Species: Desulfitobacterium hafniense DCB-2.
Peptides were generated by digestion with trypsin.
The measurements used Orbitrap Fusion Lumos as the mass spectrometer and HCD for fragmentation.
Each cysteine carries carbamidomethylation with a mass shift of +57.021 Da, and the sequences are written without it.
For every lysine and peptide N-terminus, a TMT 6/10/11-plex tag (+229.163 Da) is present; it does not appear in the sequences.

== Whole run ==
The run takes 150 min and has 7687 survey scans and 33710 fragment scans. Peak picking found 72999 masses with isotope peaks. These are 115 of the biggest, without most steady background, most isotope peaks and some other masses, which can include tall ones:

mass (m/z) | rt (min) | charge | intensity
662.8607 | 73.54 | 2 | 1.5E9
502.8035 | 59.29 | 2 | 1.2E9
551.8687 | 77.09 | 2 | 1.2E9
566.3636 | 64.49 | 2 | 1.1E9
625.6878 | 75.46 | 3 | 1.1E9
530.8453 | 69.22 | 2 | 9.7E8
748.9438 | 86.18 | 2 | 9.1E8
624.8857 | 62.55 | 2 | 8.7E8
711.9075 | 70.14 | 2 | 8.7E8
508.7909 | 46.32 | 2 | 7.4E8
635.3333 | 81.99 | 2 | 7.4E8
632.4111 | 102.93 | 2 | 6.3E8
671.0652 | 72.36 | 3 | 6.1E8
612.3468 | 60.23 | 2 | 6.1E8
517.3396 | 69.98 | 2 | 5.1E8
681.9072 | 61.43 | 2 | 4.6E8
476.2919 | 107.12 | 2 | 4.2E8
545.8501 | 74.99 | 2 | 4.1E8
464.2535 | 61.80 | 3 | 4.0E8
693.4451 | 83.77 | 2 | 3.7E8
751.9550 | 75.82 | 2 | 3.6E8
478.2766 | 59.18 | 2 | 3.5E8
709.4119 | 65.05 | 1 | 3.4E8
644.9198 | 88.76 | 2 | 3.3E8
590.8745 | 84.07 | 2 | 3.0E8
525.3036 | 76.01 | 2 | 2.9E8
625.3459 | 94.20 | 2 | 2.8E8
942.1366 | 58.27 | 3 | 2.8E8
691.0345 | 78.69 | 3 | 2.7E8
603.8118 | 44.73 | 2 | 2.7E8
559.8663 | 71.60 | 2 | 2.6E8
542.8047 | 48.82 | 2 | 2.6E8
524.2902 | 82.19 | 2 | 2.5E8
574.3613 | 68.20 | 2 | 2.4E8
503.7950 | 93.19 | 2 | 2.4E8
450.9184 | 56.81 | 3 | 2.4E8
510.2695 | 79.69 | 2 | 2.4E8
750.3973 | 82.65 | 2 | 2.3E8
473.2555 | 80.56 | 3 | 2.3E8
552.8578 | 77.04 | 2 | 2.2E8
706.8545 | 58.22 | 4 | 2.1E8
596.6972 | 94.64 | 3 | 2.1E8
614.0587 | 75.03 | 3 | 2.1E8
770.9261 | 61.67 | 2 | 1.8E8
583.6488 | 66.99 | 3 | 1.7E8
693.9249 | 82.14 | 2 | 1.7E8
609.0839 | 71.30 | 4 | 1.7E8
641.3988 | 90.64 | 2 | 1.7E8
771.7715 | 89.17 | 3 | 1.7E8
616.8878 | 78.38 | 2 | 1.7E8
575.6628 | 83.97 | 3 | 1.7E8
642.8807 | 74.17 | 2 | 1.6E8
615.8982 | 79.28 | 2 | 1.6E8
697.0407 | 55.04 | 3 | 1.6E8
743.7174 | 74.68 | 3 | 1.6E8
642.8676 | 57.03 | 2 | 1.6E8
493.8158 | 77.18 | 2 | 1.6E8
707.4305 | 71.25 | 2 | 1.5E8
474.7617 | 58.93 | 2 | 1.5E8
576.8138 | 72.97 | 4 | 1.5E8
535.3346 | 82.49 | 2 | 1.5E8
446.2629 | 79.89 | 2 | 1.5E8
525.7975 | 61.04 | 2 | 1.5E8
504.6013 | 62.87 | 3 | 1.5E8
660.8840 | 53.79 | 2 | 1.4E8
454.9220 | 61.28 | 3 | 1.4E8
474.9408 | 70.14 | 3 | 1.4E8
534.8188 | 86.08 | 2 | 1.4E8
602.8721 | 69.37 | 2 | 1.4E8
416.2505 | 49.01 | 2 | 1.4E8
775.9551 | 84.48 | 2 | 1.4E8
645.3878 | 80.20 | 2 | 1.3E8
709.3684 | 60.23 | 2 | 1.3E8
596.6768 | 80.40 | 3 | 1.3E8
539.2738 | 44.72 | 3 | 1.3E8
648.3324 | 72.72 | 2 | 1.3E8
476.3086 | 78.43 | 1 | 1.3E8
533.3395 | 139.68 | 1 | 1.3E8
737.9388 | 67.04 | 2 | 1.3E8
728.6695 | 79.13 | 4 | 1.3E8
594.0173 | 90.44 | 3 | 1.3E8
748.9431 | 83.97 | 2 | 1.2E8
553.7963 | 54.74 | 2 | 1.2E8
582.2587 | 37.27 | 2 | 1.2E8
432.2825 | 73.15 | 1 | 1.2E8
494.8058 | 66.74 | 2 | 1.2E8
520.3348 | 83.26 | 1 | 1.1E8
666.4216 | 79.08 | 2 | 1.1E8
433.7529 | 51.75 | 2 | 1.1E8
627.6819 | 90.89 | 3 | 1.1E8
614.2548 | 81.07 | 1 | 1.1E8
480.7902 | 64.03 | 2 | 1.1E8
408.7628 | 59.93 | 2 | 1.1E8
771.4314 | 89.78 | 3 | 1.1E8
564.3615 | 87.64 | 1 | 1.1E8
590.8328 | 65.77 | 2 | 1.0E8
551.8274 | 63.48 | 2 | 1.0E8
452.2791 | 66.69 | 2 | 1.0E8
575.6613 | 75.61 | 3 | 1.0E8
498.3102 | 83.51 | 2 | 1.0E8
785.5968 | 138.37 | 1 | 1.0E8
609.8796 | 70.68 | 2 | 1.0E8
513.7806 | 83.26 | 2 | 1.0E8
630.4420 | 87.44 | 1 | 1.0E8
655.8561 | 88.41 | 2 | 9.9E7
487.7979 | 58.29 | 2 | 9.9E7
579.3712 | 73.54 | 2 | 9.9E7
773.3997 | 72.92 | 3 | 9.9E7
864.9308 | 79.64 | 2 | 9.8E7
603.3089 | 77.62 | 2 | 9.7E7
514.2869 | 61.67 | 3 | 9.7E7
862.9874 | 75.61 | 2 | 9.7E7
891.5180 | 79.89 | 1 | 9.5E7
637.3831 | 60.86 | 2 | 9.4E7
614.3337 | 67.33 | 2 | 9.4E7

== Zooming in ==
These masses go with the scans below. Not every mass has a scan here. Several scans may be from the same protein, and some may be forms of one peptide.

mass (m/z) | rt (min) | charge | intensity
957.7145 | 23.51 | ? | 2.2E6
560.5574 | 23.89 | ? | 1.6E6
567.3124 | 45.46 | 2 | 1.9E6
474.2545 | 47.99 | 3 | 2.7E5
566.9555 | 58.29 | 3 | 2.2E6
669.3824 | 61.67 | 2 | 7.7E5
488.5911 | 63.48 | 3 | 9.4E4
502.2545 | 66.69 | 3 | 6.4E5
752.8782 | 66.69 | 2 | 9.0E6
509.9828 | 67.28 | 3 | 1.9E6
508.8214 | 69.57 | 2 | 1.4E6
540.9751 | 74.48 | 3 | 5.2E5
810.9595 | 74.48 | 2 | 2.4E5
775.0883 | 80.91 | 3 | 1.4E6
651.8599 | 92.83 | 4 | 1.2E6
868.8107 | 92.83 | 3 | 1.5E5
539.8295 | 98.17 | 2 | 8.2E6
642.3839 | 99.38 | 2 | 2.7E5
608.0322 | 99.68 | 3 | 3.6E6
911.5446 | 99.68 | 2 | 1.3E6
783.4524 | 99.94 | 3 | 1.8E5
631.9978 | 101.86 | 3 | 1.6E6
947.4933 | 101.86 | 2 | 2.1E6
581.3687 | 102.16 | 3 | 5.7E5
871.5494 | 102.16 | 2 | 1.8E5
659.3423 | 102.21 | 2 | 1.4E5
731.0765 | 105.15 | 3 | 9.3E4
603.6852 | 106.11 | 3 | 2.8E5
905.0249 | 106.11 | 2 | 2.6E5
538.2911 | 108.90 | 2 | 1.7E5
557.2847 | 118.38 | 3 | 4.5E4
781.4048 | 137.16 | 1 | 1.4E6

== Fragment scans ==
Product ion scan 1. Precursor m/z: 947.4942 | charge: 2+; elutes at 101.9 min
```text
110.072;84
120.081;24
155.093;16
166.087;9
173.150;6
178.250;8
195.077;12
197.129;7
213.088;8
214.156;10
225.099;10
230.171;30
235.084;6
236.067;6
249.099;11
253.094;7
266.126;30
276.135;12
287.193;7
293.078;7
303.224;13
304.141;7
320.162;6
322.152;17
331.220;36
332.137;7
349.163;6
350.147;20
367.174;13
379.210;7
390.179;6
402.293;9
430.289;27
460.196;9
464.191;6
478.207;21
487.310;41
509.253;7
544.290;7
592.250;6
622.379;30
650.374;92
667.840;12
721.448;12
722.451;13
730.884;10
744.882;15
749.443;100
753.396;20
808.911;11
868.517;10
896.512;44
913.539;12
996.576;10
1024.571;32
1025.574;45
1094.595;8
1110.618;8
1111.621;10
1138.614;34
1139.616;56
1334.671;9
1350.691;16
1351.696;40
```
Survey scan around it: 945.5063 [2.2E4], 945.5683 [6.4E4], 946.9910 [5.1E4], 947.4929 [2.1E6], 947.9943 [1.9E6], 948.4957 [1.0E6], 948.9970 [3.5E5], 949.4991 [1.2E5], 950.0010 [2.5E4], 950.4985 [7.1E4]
Peptide: TVGYVFQNPDHQIF
Estimated confidence: firm
Alternatives: none
From: ABC transporter related (Dhaf_3888, B8FSB6)
Interpreted peaks: imm. H (110.072) | imm. F (120.081) | y1 (166.087) | internal PD (213.088) | internal DH-CO (225.099) | whole tag (230.171) | internal DH (253.094) | internal HQ (266.126) | internal FQ (276.135) | a1 (303.224) | internal VGY (320.162) | b1 (331.220) | internal PDH (350.147) | internal HQI (379.210) | internal FQN (390.179) | a2 (402.293) | b2 (430.289) | internal NPDH (464.191) | internal PDHQ (478.207) | b3 (487.310) | y4 (544.290) | a4 (622.379) | b4 (650.374) | a5 (721.448) | b5 (749.443) | a6 (868.517) | b6 (896.512) | a7 (996.576) | b7 (1024.571) | a8 (1110.618) | a8 M+1 (1111.621) | b8 (1138.614) | b10 (1350.691)

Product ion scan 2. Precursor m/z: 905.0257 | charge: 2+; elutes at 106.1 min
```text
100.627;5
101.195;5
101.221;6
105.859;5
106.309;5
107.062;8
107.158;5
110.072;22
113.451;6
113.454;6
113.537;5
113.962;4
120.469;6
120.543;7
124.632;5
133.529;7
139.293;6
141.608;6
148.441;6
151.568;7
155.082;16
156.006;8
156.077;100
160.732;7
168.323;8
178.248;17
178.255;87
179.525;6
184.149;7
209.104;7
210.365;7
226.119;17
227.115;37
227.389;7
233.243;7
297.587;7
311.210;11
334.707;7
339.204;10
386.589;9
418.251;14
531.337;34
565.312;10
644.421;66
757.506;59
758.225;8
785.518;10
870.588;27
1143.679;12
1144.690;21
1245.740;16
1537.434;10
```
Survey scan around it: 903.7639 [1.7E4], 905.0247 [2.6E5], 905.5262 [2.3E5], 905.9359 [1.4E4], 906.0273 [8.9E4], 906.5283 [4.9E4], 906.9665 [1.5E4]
Peptide: TSLLIITGDTPGALAH
Estimated confidence: firm
Alternatives: none
From: Prephenate dehydratase (pheA, B8G013)
Interpreted peaks: imm. H (110.072) | internal PG (155.082) | y1 (156.077) | y2-H2O (209.104) | internal PGA (226.119) | y2 (227.115) | internal PGAL (339.204) | b2 (418.251) | b3 (531.337) | y6 (565.312) | b4 (644.421) | b5 (757.506) | b6 (870.588) | b9 (1143.679)

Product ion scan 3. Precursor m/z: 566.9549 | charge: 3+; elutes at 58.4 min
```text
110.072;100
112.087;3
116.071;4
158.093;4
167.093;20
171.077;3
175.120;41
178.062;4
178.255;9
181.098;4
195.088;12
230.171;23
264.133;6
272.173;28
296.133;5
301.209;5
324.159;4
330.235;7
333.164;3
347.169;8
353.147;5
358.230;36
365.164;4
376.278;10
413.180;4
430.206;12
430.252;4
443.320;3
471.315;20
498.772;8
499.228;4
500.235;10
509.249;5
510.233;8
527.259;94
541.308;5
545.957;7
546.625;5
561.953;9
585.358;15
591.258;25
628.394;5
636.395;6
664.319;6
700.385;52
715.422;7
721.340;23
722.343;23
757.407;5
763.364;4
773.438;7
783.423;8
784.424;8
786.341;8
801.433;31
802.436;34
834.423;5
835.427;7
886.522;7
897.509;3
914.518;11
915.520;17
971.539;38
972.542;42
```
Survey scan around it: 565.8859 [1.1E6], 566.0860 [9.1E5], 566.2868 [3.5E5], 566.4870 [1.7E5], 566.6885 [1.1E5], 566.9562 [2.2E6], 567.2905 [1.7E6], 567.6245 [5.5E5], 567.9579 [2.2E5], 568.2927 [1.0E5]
Peptide: QLNDTLGHPM[Oxidation]GDR
Estimated confidence: firm
Alternatives: none
From: Diguanylate cyclase (Dhaf_3290, B8G2F8)
Interpreted peaks: imm. H (110.072) | imm. R-NH3 (112.087) | y1-NH3 (158.093) | internal GH-CO (167.093) | y1 (175.120) | internal GH (195.088) | whole tag (230.171) | y5-CH4SO++ (264.133) | y5++ (296.133) | a1 (330.235) | y3 (347.169) | b1 (358.230) | y4-CH4SO (430.206) | a2 (443.320) | b2 (471.315) | y9++ (500.235) | y5-CH4SO (527.259) | b3 (585.358) | y5 (591.258) | y6-CH4SO (664.319) | b4 (700.385) | y7-CH4SO (721.340) | a5 (773.438) | b5-H2O (783.423) | b5 (801.433) | y8-CH4SO (834.423) | a6 (886.522) | b6 (914.518) | b7 (971.539) | b7 M+1 (972.542)

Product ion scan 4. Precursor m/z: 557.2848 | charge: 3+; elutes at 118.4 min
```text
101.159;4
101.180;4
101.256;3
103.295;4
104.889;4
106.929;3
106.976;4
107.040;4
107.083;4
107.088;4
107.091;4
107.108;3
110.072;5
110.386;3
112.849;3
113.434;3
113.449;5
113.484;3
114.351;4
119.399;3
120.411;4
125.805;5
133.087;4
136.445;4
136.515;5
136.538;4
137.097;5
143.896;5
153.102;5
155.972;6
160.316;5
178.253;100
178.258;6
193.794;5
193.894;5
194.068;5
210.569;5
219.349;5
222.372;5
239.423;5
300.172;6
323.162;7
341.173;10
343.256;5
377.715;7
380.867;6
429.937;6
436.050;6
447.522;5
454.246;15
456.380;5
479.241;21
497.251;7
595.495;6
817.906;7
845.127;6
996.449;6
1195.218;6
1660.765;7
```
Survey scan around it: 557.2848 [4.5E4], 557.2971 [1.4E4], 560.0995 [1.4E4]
Peptide: no peptide assigned

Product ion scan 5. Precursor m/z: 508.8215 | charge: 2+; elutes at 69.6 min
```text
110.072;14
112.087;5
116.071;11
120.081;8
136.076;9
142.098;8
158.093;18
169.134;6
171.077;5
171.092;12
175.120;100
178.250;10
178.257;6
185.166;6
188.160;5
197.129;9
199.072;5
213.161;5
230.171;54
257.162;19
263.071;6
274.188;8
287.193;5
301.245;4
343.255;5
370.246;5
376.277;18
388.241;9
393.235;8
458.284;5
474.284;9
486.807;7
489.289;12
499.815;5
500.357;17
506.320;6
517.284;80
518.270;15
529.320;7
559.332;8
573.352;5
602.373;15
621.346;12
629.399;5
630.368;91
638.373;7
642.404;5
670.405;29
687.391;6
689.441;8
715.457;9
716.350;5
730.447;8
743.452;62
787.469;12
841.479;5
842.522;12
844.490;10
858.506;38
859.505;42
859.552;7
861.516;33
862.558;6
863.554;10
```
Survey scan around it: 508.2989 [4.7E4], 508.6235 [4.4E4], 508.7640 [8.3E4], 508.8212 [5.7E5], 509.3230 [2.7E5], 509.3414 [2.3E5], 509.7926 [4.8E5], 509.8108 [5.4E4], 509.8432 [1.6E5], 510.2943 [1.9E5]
Peptide: GTEILVR
Estimated confidence: firm
Alternatives: none
From: Diguanylate cyclase (Dhaf_3290, B8G2F8)
Interpreted peaks: imm. R-NH3 (112.087) | y1-NH3 (158.093) | y1 (175.120) | internal LV-CO (185.166) | internal LV (213.161) | whole tag (230.171) | y2-NH3 (257.162) | y2 (274.188) | b1 (287.193) | y3-NH3 (370.246) | b2 (388.241) | a3 (489.289) | parent-H2O++ (499.815) | y4 (500.357) | b3 (517.284) | a4 (602.373) | y5 (629.399) | b4 (630.368) | a5 (715.457) | y6 (730.447) | b5 (743.452) | b6 (842.522)

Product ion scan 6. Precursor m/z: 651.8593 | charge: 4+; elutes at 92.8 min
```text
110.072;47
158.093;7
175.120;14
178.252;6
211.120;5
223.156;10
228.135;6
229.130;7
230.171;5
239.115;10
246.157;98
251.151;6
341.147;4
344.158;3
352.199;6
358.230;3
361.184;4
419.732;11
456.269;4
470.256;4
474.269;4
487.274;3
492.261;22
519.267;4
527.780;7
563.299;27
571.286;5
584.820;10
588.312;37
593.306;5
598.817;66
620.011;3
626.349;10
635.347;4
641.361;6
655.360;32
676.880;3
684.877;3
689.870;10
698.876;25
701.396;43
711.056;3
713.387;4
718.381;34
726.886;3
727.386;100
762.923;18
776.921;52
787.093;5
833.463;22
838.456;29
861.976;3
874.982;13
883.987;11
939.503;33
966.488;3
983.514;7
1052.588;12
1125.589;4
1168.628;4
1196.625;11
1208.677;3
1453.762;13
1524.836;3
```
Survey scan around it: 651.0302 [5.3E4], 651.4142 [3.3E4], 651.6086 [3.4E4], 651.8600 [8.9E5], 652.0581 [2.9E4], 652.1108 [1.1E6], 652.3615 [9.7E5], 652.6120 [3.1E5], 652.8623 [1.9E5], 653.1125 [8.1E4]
Peptide: QERPQDAAAISGVLTHINLDAR
Estimated confidence: firm
Alternatives: none
From: RNAP delta factor (Dhaf_4845, B8FZ88)
Interpreted peaks: imm. H (110.072) | y1-NH3 (158.093) | y1 (175.120) | internal TH-CO (211.120) | internal HI-CO (223.156) | internal IN (228.135) | y2-NH3 (229.130) | whole tag (230.171) | internal TH (239.115) | y2 (246.157) | internal HI (251.151) | internal PQD (341.147) | y3-NH3 (344.158) | internal LTH (352.199) | b1 (358.230) | y3 (361.184) | y7++ (419.732) | y8++ (470.256) | y4 (474.269) | b2 (487.274) | b6++ (492.261) | b7-NH3++ (519.267) | b7++ (527.780) | b8++ (563.299) | y5-NH3 (571.286) | y5 (588.312) | b9++ (598.817) | b3-NH3 (626.349) | b16+++ (635.347) | b10++ (655.360) | b11-H2O++ (689.870) | b11++ (698.876) | y6 (701.396) | b18+++ (711.056) | b12-H2O++ (718.381) | b12++ (727.386) | b13++ (776.921) | b20+++ (787.093) | b14++ (833.463) | y7 (838.456) | b15-H2O++ (874.982) | b15++ (883.987) | y8 (939.503) | b6-NH3 (966.488) | b6 (983.514) | y9 (1052.588) | b8 (1125.589) | a9 (1168.628) | b9 (1196.625) | y11 (1208.677) | b12 (1453.762)

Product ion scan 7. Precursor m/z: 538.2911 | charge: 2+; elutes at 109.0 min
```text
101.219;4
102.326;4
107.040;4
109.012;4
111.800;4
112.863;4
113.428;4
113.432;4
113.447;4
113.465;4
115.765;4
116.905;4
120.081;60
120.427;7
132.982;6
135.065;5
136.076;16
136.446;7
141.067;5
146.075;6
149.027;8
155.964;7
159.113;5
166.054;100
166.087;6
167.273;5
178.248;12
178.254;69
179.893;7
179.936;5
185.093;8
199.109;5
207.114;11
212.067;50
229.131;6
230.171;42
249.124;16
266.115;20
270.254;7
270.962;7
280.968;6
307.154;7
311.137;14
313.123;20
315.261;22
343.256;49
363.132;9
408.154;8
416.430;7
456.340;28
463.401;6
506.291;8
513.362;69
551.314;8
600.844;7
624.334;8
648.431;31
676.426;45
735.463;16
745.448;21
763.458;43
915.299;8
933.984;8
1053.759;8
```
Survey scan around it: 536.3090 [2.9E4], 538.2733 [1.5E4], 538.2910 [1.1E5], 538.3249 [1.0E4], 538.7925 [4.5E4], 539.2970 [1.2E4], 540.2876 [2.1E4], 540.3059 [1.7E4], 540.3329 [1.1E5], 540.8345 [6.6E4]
Peptide: ILGYSFM[Oxidation]
Estimated confidence: firm
Alternatives: none
From: Global transcriptional regulator CodY (codY, B8FRG7)
Interpreted peaks: imm. F (120.081) | imm. Y (136.076) | y1 (166.054) | whole tag (230.171) | y2-CH4SO (249.124) | y2 (313.123) | a1 (315.261) | b1 (343.256) | b2 (456.340) | parent-CH4SO++ (506.291) | b3 (513.362) | a4 (648.431) | b4 (676.426) | a5 (735.463) | b5-H2O (745.448) | b5 (763.458)

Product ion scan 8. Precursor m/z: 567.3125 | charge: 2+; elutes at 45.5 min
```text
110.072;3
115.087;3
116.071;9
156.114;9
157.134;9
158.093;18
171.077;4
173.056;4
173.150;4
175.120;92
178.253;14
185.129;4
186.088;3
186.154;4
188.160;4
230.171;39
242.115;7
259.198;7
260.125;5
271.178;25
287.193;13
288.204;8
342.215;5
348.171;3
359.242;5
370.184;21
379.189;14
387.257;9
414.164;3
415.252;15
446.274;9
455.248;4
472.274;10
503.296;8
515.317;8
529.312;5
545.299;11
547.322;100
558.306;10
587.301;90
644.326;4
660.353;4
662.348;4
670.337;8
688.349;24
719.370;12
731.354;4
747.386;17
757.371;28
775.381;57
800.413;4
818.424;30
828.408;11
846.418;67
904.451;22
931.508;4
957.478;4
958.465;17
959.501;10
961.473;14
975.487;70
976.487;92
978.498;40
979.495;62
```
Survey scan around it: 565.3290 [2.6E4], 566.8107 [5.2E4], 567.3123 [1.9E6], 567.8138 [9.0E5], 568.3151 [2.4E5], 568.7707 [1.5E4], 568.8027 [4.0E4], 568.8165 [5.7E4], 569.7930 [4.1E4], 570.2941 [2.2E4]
Peptide: GQGDTSAIR
Estimated confidence: firm
Alternatives: none
From: 1-acyl-sn-glycerol-3-phosphate acyltransferase (Dhaf_3386, B8G2Q4)
Interpreted peaks: internal AI-CO (157.134) | y1-NH3 (158.093) | internal GD (173.056) | y1 (175.120) | internal AI (185.129) | internal QG (186.088) | whole tag (230.171) | internal TSA-H2O (242.115) | a1 (259.198) | internal TSA (260.125) | y2-NH3 (271.178) | b1 (287.193) | y2 (288.204) | y3-NH3 (342.215) | y3 (359.242) | a2 (387.257) | b2 (415.252) | y4 (446.274) | b3-NH3 (455.248) | b3 (472.274) | y5-H2O (529.312) | y5 (547.322) | parent-H2O++ (558.306) | b4 (587.301) | a5 (660.353) | y6 (662.348) | b5-H2O (670.337) | b5 (688.349) | y7 (719.370) | a6 (747.386) | b6-H2O (757.371) | b6 (775.381) | a7 (818.424) | b7-H2O (828.408) | b7 (846.418) | a8 (931.508) | b8 (959.501)

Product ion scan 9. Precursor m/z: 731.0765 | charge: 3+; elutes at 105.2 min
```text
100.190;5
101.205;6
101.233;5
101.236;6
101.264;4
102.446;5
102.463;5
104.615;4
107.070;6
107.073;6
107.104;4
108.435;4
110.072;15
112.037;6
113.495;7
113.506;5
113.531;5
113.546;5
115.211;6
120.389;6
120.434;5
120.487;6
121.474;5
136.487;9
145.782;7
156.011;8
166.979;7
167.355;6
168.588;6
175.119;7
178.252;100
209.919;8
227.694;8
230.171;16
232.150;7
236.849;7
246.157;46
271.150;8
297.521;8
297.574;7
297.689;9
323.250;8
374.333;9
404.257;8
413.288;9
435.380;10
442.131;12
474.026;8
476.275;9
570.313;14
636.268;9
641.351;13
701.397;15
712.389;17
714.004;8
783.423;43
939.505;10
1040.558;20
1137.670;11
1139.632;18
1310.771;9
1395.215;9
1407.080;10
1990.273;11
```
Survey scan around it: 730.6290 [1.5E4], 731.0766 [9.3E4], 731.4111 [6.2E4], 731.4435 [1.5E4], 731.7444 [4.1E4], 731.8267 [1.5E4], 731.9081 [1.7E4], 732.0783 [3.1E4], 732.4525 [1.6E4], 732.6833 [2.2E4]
Compared with scan 6, this peptide measures about 413.20 Da lighter. Recurring here: that scan's y1, y2, y6 and y8. Moved by the same mass: scan 6's b6 to 570.313 (b3 here), b8 to 712.389 (b5 here), b9 to 783.423 (b6 here), b12 to 1040.558 (b9 here).
Peptide: PQDAAAISGVLTHINLDAR
Estimated confidence: firm
Alternatives: none
From: RNAP delta factor (Dhaf_4845, B8FZ88)
Interpreted peaks: imm. H (110.072) | y1 (175.119) | whole tag (230.171) | y2 (246.157) | b3 (570.313) | b4 (641.351) | y6 (701.397) | b5 (712.389) | b6 (783.423) | y8 (939.505) | b9 (1040.558) | b10 (1139.632)

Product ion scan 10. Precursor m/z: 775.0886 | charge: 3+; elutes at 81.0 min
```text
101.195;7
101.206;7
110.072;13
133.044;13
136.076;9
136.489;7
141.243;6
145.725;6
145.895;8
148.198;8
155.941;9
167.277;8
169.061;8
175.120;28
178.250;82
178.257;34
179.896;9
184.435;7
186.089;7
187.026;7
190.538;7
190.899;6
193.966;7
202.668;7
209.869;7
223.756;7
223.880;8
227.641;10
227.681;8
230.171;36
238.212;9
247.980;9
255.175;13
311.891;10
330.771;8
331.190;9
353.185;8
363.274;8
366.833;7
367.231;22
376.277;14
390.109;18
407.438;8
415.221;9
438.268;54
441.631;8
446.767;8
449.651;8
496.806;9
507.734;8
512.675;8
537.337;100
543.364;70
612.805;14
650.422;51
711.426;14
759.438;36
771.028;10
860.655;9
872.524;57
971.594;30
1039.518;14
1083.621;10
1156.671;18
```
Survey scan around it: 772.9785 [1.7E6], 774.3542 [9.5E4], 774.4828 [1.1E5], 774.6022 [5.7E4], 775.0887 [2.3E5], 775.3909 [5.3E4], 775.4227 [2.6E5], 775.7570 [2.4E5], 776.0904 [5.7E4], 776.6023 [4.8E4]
Peptide: HAVICNDQGQVLTDGVVIR
Estimated confidence: firm
Alternatives: none
From: Glycine cleavage T protein (Aminomethyl transferase) (Dhaf_0320, B8G0W8)
Interpreted peaks: imm. H (110.072) | imm. C(cam) (133.044) | y1 (175.120) | internal QG (186.089) | whole tag (230.171) | b1 (367.231) | internal CND (390.109) | b2 (438.268) | b3 (537.337) | y5 (543.364) | b9++ (612.805) | b4 (650.422) | y7 (759.438) | y8 (872.524) | y9 (971.594) | b7 (1039.518) | y11 (1156.671)

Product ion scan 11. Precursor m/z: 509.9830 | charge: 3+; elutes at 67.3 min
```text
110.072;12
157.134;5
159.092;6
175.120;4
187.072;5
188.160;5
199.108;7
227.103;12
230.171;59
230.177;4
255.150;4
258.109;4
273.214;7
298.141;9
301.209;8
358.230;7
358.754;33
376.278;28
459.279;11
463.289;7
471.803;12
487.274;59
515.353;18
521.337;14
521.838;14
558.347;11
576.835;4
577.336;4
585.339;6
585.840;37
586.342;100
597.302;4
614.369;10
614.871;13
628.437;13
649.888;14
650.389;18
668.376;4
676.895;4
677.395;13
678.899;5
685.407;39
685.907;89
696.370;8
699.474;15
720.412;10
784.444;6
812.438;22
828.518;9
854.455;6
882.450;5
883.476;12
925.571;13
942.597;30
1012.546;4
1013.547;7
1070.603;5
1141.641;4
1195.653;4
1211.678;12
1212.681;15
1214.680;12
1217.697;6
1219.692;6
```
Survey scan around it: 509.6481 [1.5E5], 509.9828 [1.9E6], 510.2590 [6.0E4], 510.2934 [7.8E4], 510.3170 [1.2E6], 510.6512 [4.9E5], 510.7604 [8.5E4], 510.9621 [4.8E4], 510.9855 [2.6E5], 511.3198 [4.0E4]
Peptide: AGEVPEAIRK
Estimated confidence: firm
Alternatives: none
From: Small ribosomal subunit protein uS5 (rpsE, B8G1Y3)
Interpreted peaks: internal GE (187.072) | internal PE-CO (199.108) | internal PE (227.103) | whole tag (230.171) | a1 (273.214) | internal PEA (298.141) | b1 (301.209) | b2 (358.230) | y4++ (358.754) | y1 (376.278) | a3 (459.279) | y6-NH3++ (463.289) | y6++ (471.803) | b3 (487.274) | y2-NH3 (515.353) | y7++ (521.337) | y7++ M+1 (521.838) | a4 (558.347) | b9++ (576.835) | b9++ M+1 (577.336) | b4 (586.342) | y9++ (614.369) | y9++ M+1 (614.871) | y3-NH3 (628.437) | y4-NH3 (699.474) | a6 (784.444) | b6 (812.438) | y5-NH3 (828.518) | b7 (883.476) | y6-NH3 (925.571) | y6 (942.597)

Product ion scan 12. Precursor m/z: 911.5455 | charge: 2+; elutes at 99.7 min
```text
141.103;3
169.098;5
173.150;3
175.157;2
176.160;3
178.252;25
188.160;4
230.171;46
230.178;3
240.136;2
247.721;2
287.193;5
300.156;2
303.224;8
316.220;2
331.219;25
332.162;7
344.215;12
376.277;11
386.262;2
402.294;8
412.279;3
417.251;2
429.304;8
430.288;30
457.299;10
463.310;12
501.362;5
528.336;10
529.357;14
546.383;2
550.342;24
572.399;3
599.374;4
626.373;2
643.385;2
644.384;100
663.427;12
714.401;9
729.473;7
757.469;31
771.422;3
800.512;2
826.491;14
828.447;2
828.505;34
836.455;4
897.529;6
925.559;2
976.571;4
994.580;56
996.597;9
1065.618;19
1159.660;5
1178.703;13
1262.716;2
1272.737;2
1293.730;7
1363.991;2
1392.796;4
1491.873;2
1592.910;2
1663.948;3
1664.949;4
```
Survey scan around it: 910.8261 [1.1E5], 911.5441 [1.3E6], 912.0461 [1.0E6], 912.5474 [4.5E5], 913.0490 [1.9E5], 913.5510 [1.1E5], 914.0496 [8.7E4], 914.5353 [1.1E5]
Peptide: TVVDIAPAYLSSK
Estimated confidence: firm
Alternatives: none
From: Meso-diaminopimelate D-dehydrogenase (Dhaf_0187, B8FZH2)
Interpreted peaks: internal AP-CO (141.103) | internal AP (169.098) | whole tag (230.171) | internal APA (240.136) | internal DIA (300.156) | a1 (303.224) | b1 (331.219) | internal PAY (332.162) | y1 (376.277) | a2 (402.294) | b2-H2O (412.279) | b2 (430.288) | y2 (463.310) | a3 (501.362) | b3 (529.357) | y3 (550.342) | b4-H2O (626.373) | b4 (644.384) | y4 (663.427) | a5 (729.473) | b5 (757.469) | a6 (800.512) | y5 (826.491) | b6 (828.505) | y6 (897.529) | b7 (925.559) | y7-H2O (976.571) | y7 (994.580) | b8 (996.597) | y8 (1065.618) | b9 (1159.660) | y9 (1178.703) | b10 (1272.737) | y10 (1293.730) | y11 (1392.796) | y12 (1491.873)

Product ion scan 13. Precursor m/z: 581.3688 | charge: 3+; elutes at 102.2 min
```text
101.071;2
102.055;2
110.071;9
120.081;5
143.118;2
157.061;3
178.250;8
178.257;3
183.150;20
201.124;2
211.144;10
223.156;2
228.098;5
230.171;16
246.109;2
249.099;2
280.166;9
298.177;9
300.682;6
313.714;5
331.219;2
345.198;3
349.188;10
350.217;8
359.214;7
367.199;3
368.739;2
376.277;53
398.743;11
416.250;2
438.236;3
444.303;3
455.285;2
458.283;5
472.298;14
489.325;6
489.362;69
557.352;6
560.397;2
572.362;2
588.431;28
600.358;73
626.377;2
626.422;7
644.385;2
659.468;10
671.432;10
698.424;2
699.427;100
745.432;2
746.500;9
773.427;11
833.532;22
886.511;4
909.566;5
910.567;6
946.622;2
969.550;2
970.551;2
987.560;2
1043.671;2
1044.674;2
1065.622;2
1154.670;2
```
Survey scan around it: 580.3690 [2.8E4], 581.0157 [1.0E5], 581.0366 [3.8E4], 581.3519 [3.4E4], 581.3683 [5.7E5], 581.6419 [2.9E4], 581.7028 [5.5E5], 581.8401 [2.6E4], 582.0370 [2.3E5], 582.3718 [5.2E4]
Peptide: EIQVPISSAVLK
Estimated confidence: firm
Alternatives: none
From: Type I-B CRISPR-associated protein Cas8b/Csh1 (Dhaf_3939, B8FSG5)
Interpreted peaks: imm. Q (101.071) | imm. E (102.055) | internal PI-CO (183.150) | internal IS (201.124) | internal PI (211.144) | internal SSA-H2O (228.098) | whole tag (230.171) | internal SSA (246.109) | internal PIS-H2O (280.166) | internal PIS (298.177) | a1 (331.219) | b1 (359.214) | y1 (376.277) | a2 (444.303) | b2 (472.298) | y2 (489.362) | a3 (572.362) | y3 (588.431) | b3 (600.358) | y4 (659.468) | a4 (671.432) | b4 (699.427) | y5 (746.500) | y6 (833.532) | b6 (909.566) | b6 M+1 (910.567) | y7 (946.622) | y8 (1043.671) | y8 M+1 (1044.674) | b8-H2O (1065.622) | b9 (1154.670)
Probable co-eluting peptide: DLVSELTQHLK, 3+, precursor 581.02. Ions: b2 (458.283) | b3 (557.352) | y3 (626.422) | b4 (644.385) | b5 (773.427) | b6 (886.511) | b7 (987.560)

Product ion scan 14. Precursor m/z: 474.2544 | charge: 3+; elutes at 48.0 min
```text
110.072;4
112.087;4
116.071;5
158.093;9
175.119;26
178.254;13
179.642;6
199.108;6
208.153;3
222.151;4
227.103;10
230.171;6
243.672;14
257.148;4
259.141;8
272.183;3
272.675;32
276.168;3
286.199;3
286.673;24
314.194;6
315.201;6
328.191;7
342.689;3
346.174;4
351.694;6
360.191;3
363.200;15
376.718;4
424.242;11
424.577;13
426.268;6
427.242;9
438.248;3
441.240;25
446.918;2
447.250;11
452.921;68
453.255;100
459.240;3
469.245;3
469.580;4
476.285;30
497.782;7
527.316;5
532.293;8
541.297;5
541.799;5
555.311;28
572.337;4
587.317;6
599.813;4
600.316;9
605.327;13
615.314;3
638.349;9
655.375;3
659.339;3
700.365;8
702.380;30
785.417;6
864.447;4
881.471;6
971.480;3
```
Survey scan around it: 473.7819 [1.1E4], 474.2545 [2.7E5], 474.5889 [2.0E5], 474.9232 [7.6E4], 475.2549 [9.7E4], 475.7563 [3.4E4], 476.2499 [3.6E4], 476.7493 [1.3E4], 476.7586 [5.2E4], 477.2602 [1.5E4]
Peptide: RGEM[Oxidation]PELSTR
Estimated confidence: firm
Alternatives: none
From: Meso-diaminopimelate D-dehydrogenase (Dhaf_0187, B8FZH2)
Interpreted peaks: imm. R-NH3 (112.087) | y1-NH3 (158.093) | y1 (175.119) | b2++ (222.151) | whole tag (230.171) | y2-NH3 (259.141) | y2 (276.168) | b3++ (286.673) | y6-H2O++ (342.689) | y3-NH3 (346.174) | y6++ (351.694) | b4++ (360.191) | y3 (363.200) | b2-NH3 (426.268) | parent-CH4SO+++ (452.921) | parent-CH4SO+++ M+1 (453.255) | y4 (476.285) | b3-NH3 (555.311) | b3 (572.337) | y5-H2O (587.317) | y5 (605.327) | b9-NH3++ (615.314) | b4-CH4SO (655.375) | y6 (702.380) | y7-CH4SO (785.417) | b6-CH4SO (881.471) | y9-CH4SO (971.480)

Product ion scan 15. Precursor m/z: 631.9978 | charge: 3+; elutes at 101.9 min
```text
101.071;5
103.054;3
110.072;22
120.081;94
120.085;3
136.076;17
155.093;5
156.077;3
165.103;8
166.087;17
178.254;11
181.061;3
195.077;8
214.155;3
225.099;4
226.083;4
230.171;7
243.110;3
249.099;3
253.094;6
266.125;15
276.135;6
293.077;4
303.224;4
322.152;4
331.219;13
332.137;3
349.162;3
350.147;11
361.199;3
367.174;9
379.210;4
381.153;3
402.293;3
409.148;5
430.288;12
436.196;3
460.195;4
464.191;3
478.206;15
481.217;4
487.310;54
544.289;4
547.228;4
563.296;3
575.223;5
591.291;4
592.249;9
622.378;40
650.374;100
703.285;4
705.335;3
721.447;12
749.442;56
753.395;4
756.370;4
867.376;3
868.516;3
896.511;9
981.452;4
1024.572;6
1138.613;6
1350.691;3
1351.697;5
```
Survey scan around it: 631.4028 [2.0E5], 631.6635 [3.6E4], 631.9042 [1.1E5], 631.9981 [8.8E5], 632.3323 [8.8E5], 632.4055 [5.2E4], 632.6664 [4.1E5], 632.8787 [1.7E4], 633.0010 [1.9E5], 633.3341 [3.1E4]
Same neutral mass as scan 1, in a different charge state and at about the same time. Recurring here: scan 1's b4, b5, b6, b7, b8, b10, y1 and y4.
Peptide: TVGYVFQNPDHQIF
Estimated confidence: firm
Alternatives: none
From: ABC transporter related (Dhaf_3888, B8FSB6)
Interpreted peaks: imm. Q (101.071) | imm. H (110.072) | imm. F (120.081) | imm. Y (136.076) | y1 (166.087) | internal DH-CO (225.099) | whole tag (230.171) | internal QN (243.110) | internal DH (253.094) | internal HQ (266.125) | internal FQ (276.135) | a1 (303.224) | b1 (331.219) | internal PDH (350.147) | internal HQI (379.210) | internal DHQ (381.153) | a2 (402.293) | b2 (430.288) | internal NPDH (464.191) | internal PDHQ (478.206) | b3 (487.310) | y4 (544.289) | internal PDHQI (591.291) | a4 (622.378) | b4 (650.374) | a5 (721.447) | b5 (749.442) | y6 (756.370) | a6 (868.516) | b6 (896.511) | y8-NH3 (981.452) | b7 (1024.572) | b8 (1138.613) | b10 (1350.691) | b10 M+1 (1351.697)

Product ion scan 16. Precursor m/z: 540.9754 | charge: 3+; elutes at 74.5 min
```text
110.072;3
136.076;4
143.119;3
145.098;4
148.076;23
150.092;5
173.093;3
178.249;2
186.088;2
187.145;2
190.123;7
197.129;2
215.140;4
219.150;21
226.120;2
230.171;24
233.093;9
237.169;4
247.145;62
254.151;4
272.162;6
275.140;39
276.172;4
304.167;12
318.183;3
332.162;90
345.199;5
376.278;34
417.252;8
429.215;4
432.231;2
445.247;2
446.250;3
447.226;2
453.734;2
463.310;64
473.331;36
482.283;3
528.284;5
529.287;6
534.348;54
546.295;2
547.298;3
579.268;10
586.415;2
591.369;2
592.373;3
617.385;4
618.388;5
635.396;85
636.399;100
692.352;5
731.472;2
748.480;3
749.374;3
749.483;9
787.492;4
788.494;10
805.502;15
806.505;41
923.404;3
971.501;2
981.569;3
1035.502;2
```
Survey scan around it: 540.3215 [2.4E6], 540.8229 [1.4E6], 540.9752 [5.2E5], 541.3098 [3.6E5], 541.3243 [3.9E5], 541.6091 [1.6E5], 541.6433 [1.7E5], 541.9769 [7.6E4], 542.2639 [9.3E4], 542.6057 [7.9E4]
Peptide: N[Deamidated]SM[Oxidation]IGTGQLPK
Estimated confidence: good
Alternatives: none
From: Serine--tRNA ligase (serS, B8FXX3)
Interpreted peaks: whole tag (230.171) | y2++ (237.169) | b1 (345.199) | y1 (376.278) | b2 (432.231) | y2 (473.331) | b3 (579.268) | y3 (586.415) | b4 (692.352) | b5 (749.374) | b8-CH4SO (971.501) | b8 (1035.502)

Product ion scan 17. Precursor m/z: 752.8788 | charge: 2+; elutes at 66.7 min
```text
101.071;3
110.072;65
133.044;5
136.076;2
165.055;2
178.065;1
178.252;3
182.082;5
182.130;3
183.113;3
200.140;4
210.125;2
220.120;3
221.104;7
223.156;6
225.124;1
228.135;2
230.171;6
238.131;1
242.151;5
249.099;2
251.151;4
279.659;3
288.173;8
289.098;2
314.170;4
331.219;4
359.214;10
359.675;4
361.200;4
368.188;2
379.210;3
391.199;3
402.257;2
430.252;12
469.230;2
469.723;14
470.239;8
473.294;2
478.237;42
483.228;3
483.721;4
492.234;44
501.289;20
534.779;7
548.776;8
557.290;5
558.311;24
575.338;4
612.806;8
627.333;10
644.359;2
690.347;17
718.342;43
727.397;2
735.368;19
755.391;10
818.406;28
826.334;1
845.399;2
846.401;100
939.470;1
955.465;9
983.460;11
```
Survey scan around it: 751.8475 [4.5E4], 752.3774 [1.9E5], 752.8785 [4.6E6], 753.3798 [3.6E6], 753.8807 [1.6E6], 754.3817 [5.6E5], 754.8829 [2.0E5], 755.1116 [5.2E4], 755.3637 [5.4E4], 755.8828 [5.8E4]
Peptide: EAAGCQHIQVY
Estimated confidence: firm
Alternatives: none
From: Pyridoxal phosphate homeostasis protein (Dhaf_4047, B8FT41)
Interpreted peaks: imm. Q (101.071) | imm. H (110.072) | imm. C(cam) (133.044) | imm. Y (136.076) | y1 (182.082) | internal QV-CO (200.140) | internal HI-CO (223.156) | internal QV (228.135) | whole tag (230.171) | internal IQ (242.151) | internal HI (251.151) | internal CQ (289.098) | a1 (331.219) | b1 (359.214) | internal QHI (379.210) | y3-H2O (391.199) | a2 (402.257) | b2 (430.252) | a3 (473.294) | b7-H2O++ (483.228) | b7-NH3++ (483.721) | b7++ (492.234) | b3 (501.289) | b8++ (548.776) | b4 (558.311) | b9++ (612.806) | a5 (690.347) | b5 (718.342) | a6 (818.406) | b6 (846.401) | a7 (955.465) | b7 (983.460)

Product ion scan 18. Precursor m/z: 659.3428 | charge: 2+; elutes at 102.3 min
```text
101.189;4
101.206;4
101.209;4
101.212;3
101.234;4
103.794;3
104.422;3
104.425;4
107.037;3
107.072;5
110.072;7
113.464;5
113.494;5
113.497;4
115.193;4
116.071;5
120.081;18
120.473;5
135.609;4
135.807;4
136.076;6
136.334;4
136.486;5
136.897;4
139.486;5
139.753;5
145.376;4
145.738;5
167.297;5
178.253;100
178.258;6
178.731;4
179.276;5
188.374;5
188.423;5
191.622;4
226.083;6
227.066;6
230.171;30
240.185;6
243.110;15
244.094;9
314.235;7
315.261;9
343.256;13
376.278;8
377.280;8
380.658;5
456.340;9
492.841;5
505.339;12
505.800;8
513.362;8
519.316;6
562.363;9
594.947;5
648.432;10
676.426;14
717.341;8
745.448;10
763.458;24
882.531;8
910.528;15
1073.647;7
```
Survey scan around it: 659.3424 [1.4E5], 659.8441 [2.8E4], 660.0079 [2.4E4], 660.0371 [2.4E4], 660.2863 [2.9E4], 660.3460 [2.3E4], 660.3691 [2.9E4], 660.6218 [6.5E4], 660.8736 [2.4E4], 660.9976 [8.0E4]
Against scan 7, the neutral mass is about 242.10 Da heavier. Shared peaks include that scan's b1, b2, b3, b4 and b5.
Peptide: ILGYSFM[Oxidation]QN
Estimated confidence: firm
Alternatives: none
From: Global transcriptional regulator CodY (codY, B8FRG7)
Interpreted peaks: imm. F (120.081) | imm. Y (136.076) | whole tag (230.171) | y2-H2O (243.110) | y2-NH3 (244.094) | a1 (315.261) | b1 (343.256) | b2 (456.340) | b3 (513.362) | a4 (648.432) | b4 (676.426) | b5-H2O (745.448) | b5 (763.458) | a6 (882.531) | b6 (910.528)

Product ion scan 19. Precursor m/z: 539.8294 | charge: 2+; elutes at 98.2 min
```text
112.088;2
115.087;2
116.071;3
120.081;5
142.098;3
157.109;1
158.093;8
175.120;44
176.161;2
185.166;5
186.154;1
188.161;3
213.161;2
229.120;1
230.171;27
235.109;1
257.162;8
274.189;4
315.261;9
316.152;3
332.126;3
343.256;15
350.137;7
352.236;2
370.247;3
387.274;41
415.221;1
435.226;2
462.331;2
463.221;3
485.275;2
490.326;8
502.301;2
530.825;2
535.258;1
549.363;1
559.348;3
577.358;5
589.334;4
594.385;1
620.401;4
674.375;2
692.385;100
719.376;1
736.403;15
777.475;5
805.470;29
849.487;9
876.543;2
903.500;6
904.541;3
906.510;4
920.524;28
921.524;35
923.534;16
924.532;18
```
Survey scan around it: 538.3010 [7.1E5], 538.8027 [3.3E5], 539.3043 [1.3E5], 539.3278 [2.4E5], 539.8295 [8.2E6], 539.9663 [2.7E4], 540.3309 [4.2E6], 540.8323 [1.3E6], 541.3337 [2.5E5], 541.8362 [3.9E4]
Peptide: LFSDLVR
Estimated confidence: firm
Alternatives: none
From: Beta sliding clamp (Dhaf_0002, B8FXW7)
Interpreted peaks: imm. R-NH3 (112.088) | imm. F (120.081) | y1-H2O (157.109) | y1-NH3 (158.093) | y1 (175.120) | internal LV-CO (185.166) | internal LV (213.161) | internal DL (229.120) | whole tag (230.171) | internal FS (235.109) | y2-NH3 (257.162) | y2 (274.189) | a1 (315.261) | internal SDL (316.152) | internal FSD-H2O (332.126) | b1 (343.256) | internal FSD (350.137) | y3-NH3 (370.247) | y3 (387.274) | internal SDLV (415.221) | a2 (462.331) | internal FSDL (463.221) | y4-NH3 (485.275) | b2 (490.326) | y4 (502.301) | parent-H2O++ (530.825) | a3 (549.363) | b3-H2O (559.348) | b3 (577.358) | y5 (589.334) | b4-H2O (674.375) | b4 (692.385) | y6-NH3 (719.376) | y6 (736.403) | a5 (777.475) | b5 (805.470) | a6 (876.543) | b6 (904.541)

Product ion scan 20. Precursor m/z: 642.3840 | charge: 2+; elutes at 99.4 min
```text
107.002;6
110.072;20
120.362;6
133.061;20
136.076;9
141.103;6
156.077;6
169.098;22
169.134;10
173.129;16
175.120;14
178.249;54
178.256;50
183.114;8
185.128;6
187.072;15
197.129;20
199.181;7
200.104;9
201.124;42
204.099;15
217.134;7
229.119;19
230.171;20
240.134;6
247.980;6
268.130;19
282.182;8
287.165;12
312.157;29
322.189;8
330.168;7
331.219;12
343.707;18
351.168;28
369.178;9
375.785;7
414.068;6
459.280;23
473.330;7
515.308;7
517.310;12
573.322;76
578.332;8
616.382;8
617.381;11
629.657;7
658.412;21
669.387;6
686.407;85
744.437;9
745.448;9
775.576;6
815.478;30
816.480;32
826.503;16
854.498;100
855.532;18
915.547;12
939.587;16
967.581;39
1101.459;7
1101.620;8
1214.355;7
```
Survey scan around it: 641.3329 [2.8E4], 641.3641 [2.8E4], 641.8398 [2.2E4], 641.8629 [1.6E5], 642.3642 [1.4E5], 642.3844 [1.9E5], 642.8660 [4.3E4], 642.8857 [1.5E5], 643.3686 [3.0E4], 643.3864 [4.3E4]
Peptide: TQNLPALLAN
Estimated confidence: firm
Alternatives: none
From: Type I-B CRISPR-associated protein Cas8b/Csh1 (Dhaf_3939, B8FSG5)
Interpreted peaks: y1 (133.061) | y2-NH3 (187.072) | y2 (204.099) | whole tag (230.171) | internal LPA (282.182) | b1 (331.219) | b2 (459.280) | b3 (573.322) | a4 (658.412) | b4 (686.407) | a6 (826.503) | b6 (854.498) | a7 (939.587) | b7 (967.581)

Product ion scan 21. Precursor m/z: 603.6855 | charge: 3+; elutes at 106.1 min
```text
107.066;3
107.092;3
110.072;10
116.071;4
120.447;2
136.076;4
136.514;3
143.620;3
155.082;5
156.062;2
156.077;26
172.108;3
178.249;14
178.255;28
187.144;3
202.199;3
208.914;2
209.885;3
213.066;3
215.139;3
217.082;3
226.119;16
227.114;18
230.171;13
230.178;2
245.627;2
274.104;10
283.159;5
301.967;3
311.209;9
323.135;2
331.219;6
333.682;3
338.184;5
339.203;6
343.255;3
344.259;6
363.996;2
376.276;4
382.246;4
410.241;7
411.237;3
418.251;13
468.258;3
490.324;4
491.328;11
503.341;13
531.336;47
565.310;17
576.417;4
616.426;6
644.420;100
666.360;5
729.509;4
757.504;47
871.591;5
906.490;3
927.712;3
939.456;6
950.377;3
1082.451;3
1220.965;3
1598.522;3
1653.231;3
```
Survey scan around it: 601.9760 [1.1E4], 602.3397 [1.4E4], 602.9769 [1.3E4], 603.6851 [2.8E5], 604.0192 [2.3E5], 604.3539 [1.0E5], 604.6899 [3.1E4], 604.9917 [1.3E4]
The same neutral mass as scan 2, at another charge and at about the same time. Recurring here: that scan's b2, b3, b4, b5, y1, y2 and y6.
Peptide: TSLLIITGDTPGALAH
Estimated confidence: firm
Alternatives: none
From: Prephenate dehydratase (pheA, B8G013)
Interpreted peaks: imm. H (110.072) | internal PG (155.082) | y1 (156.077) | internal IT-CO (187.144) | internal IT (215.139) | internal DT (217.082) | internal PGA (226.119) | y2 (227.114) | whole tag (230.171) | internal TGD (274.104) | y6++ (283.159) | b1 (331.219) | y7++ (333.682) | internal PGAL (339.203) | internal PGALA (410.241) | y4 (411.237) | b2 (418.251) | y5 (468.258) | a3 (503.341) | b3 (531.336) | y6 (565.310) | a4 (616.426) | b4 (644.420) | y7 (666.360) | a5 (729.509) | b5 (757.504) | y10 (939.456)

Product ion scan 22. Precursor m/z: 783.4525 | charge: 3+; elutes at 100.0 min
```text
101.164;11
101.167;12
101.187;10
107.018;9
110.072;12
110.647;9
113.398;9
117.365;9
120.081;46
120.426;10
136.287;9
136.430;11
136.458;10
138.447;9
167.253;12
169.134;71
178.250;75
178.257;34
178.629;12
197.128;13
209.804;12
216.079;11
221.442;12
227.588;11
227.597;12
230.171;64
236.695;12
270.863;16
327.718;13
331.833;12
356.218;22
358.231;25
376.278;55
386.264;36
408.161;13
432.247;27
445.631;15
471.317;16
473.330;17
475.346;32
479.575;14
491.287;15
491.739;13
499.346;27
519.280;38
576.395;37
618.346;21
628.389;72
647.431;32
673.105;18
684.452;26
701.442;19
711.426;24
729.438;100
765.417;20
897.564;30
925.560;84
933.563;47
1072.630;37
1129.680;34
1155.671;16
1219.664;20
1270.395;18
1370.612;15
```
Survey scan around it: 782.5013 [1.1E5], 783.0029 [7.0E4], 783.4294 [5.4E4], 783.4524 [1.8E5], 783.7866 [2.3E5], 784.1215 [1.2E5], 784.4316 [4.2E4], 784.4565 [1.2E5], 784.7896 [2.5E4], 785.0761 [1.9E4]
Peptide: GVIETPVFM[Oxidation]PVGTQATVK
Estimated confidence: firm
Alternatives: none
From: Queuine tRNA-ribosyltransferase (tgt, B8FQV2)
Interpreted peaks: imm. F (120.081) | internal PV-CO (169.134) | internal PV (197.128) | whole tag (230.171) | y1 (376.278) | b2 (386.264) | y2 (475.346) | b3 (499.346) | y3 (576.395) | b4 (628.389) | y4 (647.431) | a5 (701.442) | b5-H2O (711.426) | b5 (729.438) | a7 (897.564) | b7 (925.560) | y7 (933.563) | b8 (1072.630) | y9 (1129.680) | b9-CH4SO (1155.671) | b9 (1219.664)

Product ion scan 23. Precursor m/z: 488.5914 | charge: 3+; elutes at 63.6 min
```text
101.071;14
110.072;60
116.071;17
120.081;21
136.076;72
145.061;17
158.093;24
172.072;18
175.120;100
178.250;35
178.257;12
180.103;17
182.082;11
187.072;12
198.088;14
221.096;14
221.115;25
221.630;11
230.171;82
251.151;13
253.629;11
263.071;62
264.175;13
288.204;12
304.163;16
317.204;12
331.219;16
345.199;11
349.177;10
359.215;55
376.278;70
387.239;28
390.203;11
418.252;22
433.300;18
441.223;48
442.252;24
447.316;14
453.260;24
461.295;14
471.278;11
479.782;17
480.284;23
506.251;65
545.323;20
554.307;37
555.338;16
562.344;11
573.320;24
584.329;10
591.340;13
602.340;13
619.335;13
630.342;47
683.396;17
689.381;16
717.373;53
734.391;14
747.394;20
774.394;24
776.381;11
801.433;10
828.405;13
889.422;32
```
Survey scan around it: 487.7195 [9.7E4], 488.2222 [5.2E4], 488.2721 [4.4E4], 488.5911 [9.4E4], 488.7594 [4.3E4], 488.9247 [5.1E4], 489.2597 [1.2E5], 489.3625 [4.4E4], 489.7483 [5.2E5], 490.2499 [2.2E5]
Peptide: EM[Oxidation]LQYLHER
Estimated confidence: firm
Alternatives: none
From: Radical SAM domain protein (Dhaf_4182, B8FTU8)
Interpreted peaks: imm. Q (101.071) | imm. H (110.072) | imm. Y (136.076) | y1-NH3 (158.093) | y1 (175.120) | y3++ (221.115) | whole tag (230.171) | y2 (304.163) | a1 (331.219) | b1 (359.215) | y3 (441.223) | b2-CH4SO (442.252) | b2 (506.251) | y4 (554.307) | b3-CH4SO (555.338) | a3 (591.340) | b3 (619.335) | b4-CH4SO (683.396) | y5 (717.373) | b4 (747.394) | y6-NH3 (828.405)

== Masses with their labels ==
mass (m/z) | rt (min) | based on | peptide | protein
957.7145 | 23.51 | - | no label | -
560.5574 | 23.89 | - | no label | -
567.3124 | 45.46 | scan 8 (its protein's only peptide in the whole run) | GQGDTSAIR | 1-acyl-sn-glycerol-3-phosphate acyltransferase (B8G2Q4) (rests on one peptide)
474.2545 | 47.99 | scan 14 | RGEM[Oxidation]PELSTR | Meso-diaminopimelate D-dehydrogenase (B8FZH2)
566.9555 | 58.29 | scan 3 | QLNDTLGHPM[Oxidation]GDR | Diguanylate cyclase (B8G2F8)
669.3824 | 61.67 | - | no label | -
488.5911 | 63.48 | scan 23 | EM[Oxidation]LQYLHER | Radical SAM domain protein (B8FTU8)
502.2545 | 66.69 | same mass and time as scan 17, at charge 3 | EAAGCQHIQVY | Pyridoxal phosphate homeostasis protein (B8FT41)
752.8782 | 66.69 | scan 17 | EAAGCQHIQVY | Pyridoxal phosphate homeostasis protein (B8FT41)
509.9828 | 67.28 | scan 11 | AGEVPEAIRK | rpsE
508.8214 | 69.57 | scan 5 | GTEILVR | Diguanylate cyclase (B8G2F8)
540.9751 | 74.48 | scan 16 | N[Deamidated]SM[Oxidation]IGTGQLPK | serS
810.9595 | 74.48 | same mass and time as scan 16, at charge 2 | N[Deamidated]SM[Oxidation]IGTGQLPK | serS
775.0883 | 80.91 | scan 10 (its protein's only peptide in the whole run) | HAVICNDQGQVLTDGVVIR | Glycine cleavage T protein (Aminomethyl transferase) (B8G0W8) (rests on one peptide)
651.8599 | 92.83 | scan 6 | QERPQDAAAISGVLTHINLDAR | RNAP delta factor (B8FZ88)
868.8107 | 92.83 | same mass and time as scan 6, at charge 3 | QERPQDAAAISGVLTHINLDAR | RNAP delta factor (B8FZ88)
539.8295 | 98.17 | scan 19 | LFSDLVR | Beta sliding clamp (B8FXW7)
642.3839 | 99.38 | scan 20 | TQNLPALLAN | Type I-B CRISPR-associated protein Cas8b/Csh1 (B8FSG5)
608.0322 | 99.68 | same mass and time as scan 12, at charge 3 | TVVDIAPAYLSSK | Meso-diaminopimelate D-dehydrogenase (B8FZH2)
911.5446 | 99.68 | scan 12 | TVVDIAPAYLSSK | Meso-diaminopimelate D-dehydrogenase (B8FZH2)
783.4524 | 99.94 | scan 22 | GVIETPVFM[Oxidation]PVGTQATVK | tgt
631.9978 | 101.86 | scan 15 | TVGYVFQNPDHQIF | ABC transporter related (B8FSB6)
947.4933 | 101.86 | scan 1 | TVGYVFQNPDHQIF | ABC transporter related (B8FSB6)
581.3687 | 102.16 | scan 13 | EIQVPISSAVLK | Type I-B CRISPR-associated protein Cas8b/Csh1 (B8FSG5)
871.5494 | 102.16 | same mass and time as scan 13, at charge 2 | EIQVPISSAVLK | Type I-B CRISPR-associated protein Cas8b/Csh1 (B8FSG5)
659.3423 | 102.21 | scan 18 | ILGYSFM[Oxidation]QN | codY
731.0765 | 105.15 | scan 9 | PQDAAAISGVLTHINLDAR | RNAP delta factor (B8FZ88)
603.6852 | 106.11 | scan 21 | TSLLIITGDTPGALAH | pheA
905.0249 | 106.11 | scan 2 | TSLLIITGDTPGALAH | pheA
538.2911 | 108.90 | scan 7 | ILGYSFM[Oxidation] | codY
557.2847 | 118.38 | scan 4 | no label | -
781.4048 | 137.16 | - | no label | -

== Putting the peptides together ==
- Scans 3 and 5: 2 peptides of Diguanylate cyclase (Dhaf_3290, B8G2F8). These scans cover residues 169-175 and 362-374 of its 473 residues.
- Scans 6 and 9: 2 peptides of RNAP delta factor (Dhaf_4845, B8FZ88). These scans cover residues 47-68 of its 145 residues.
- Scans 7 and 18: 2 peptides of Global transcriptional regulator CodY (codY, B8FRG7). These scans cover residues 49-57 of its 262 residues.
- Scans 12 and 14: 2 peptides of Meso-diaminopimelate D-dehydrogenase (Dhaf_0187, B8FZH2). These scans cover residues 186-195 and 307-319 of its 329 residues.
- Scans 13 and 20: 2 peptides of Type I-B CRISPR-associated protein Cas8b/Csh1 (Dhaf_3939, B8FSG5). These scans cover residues 297-308 and 449-458 of its 685 residues.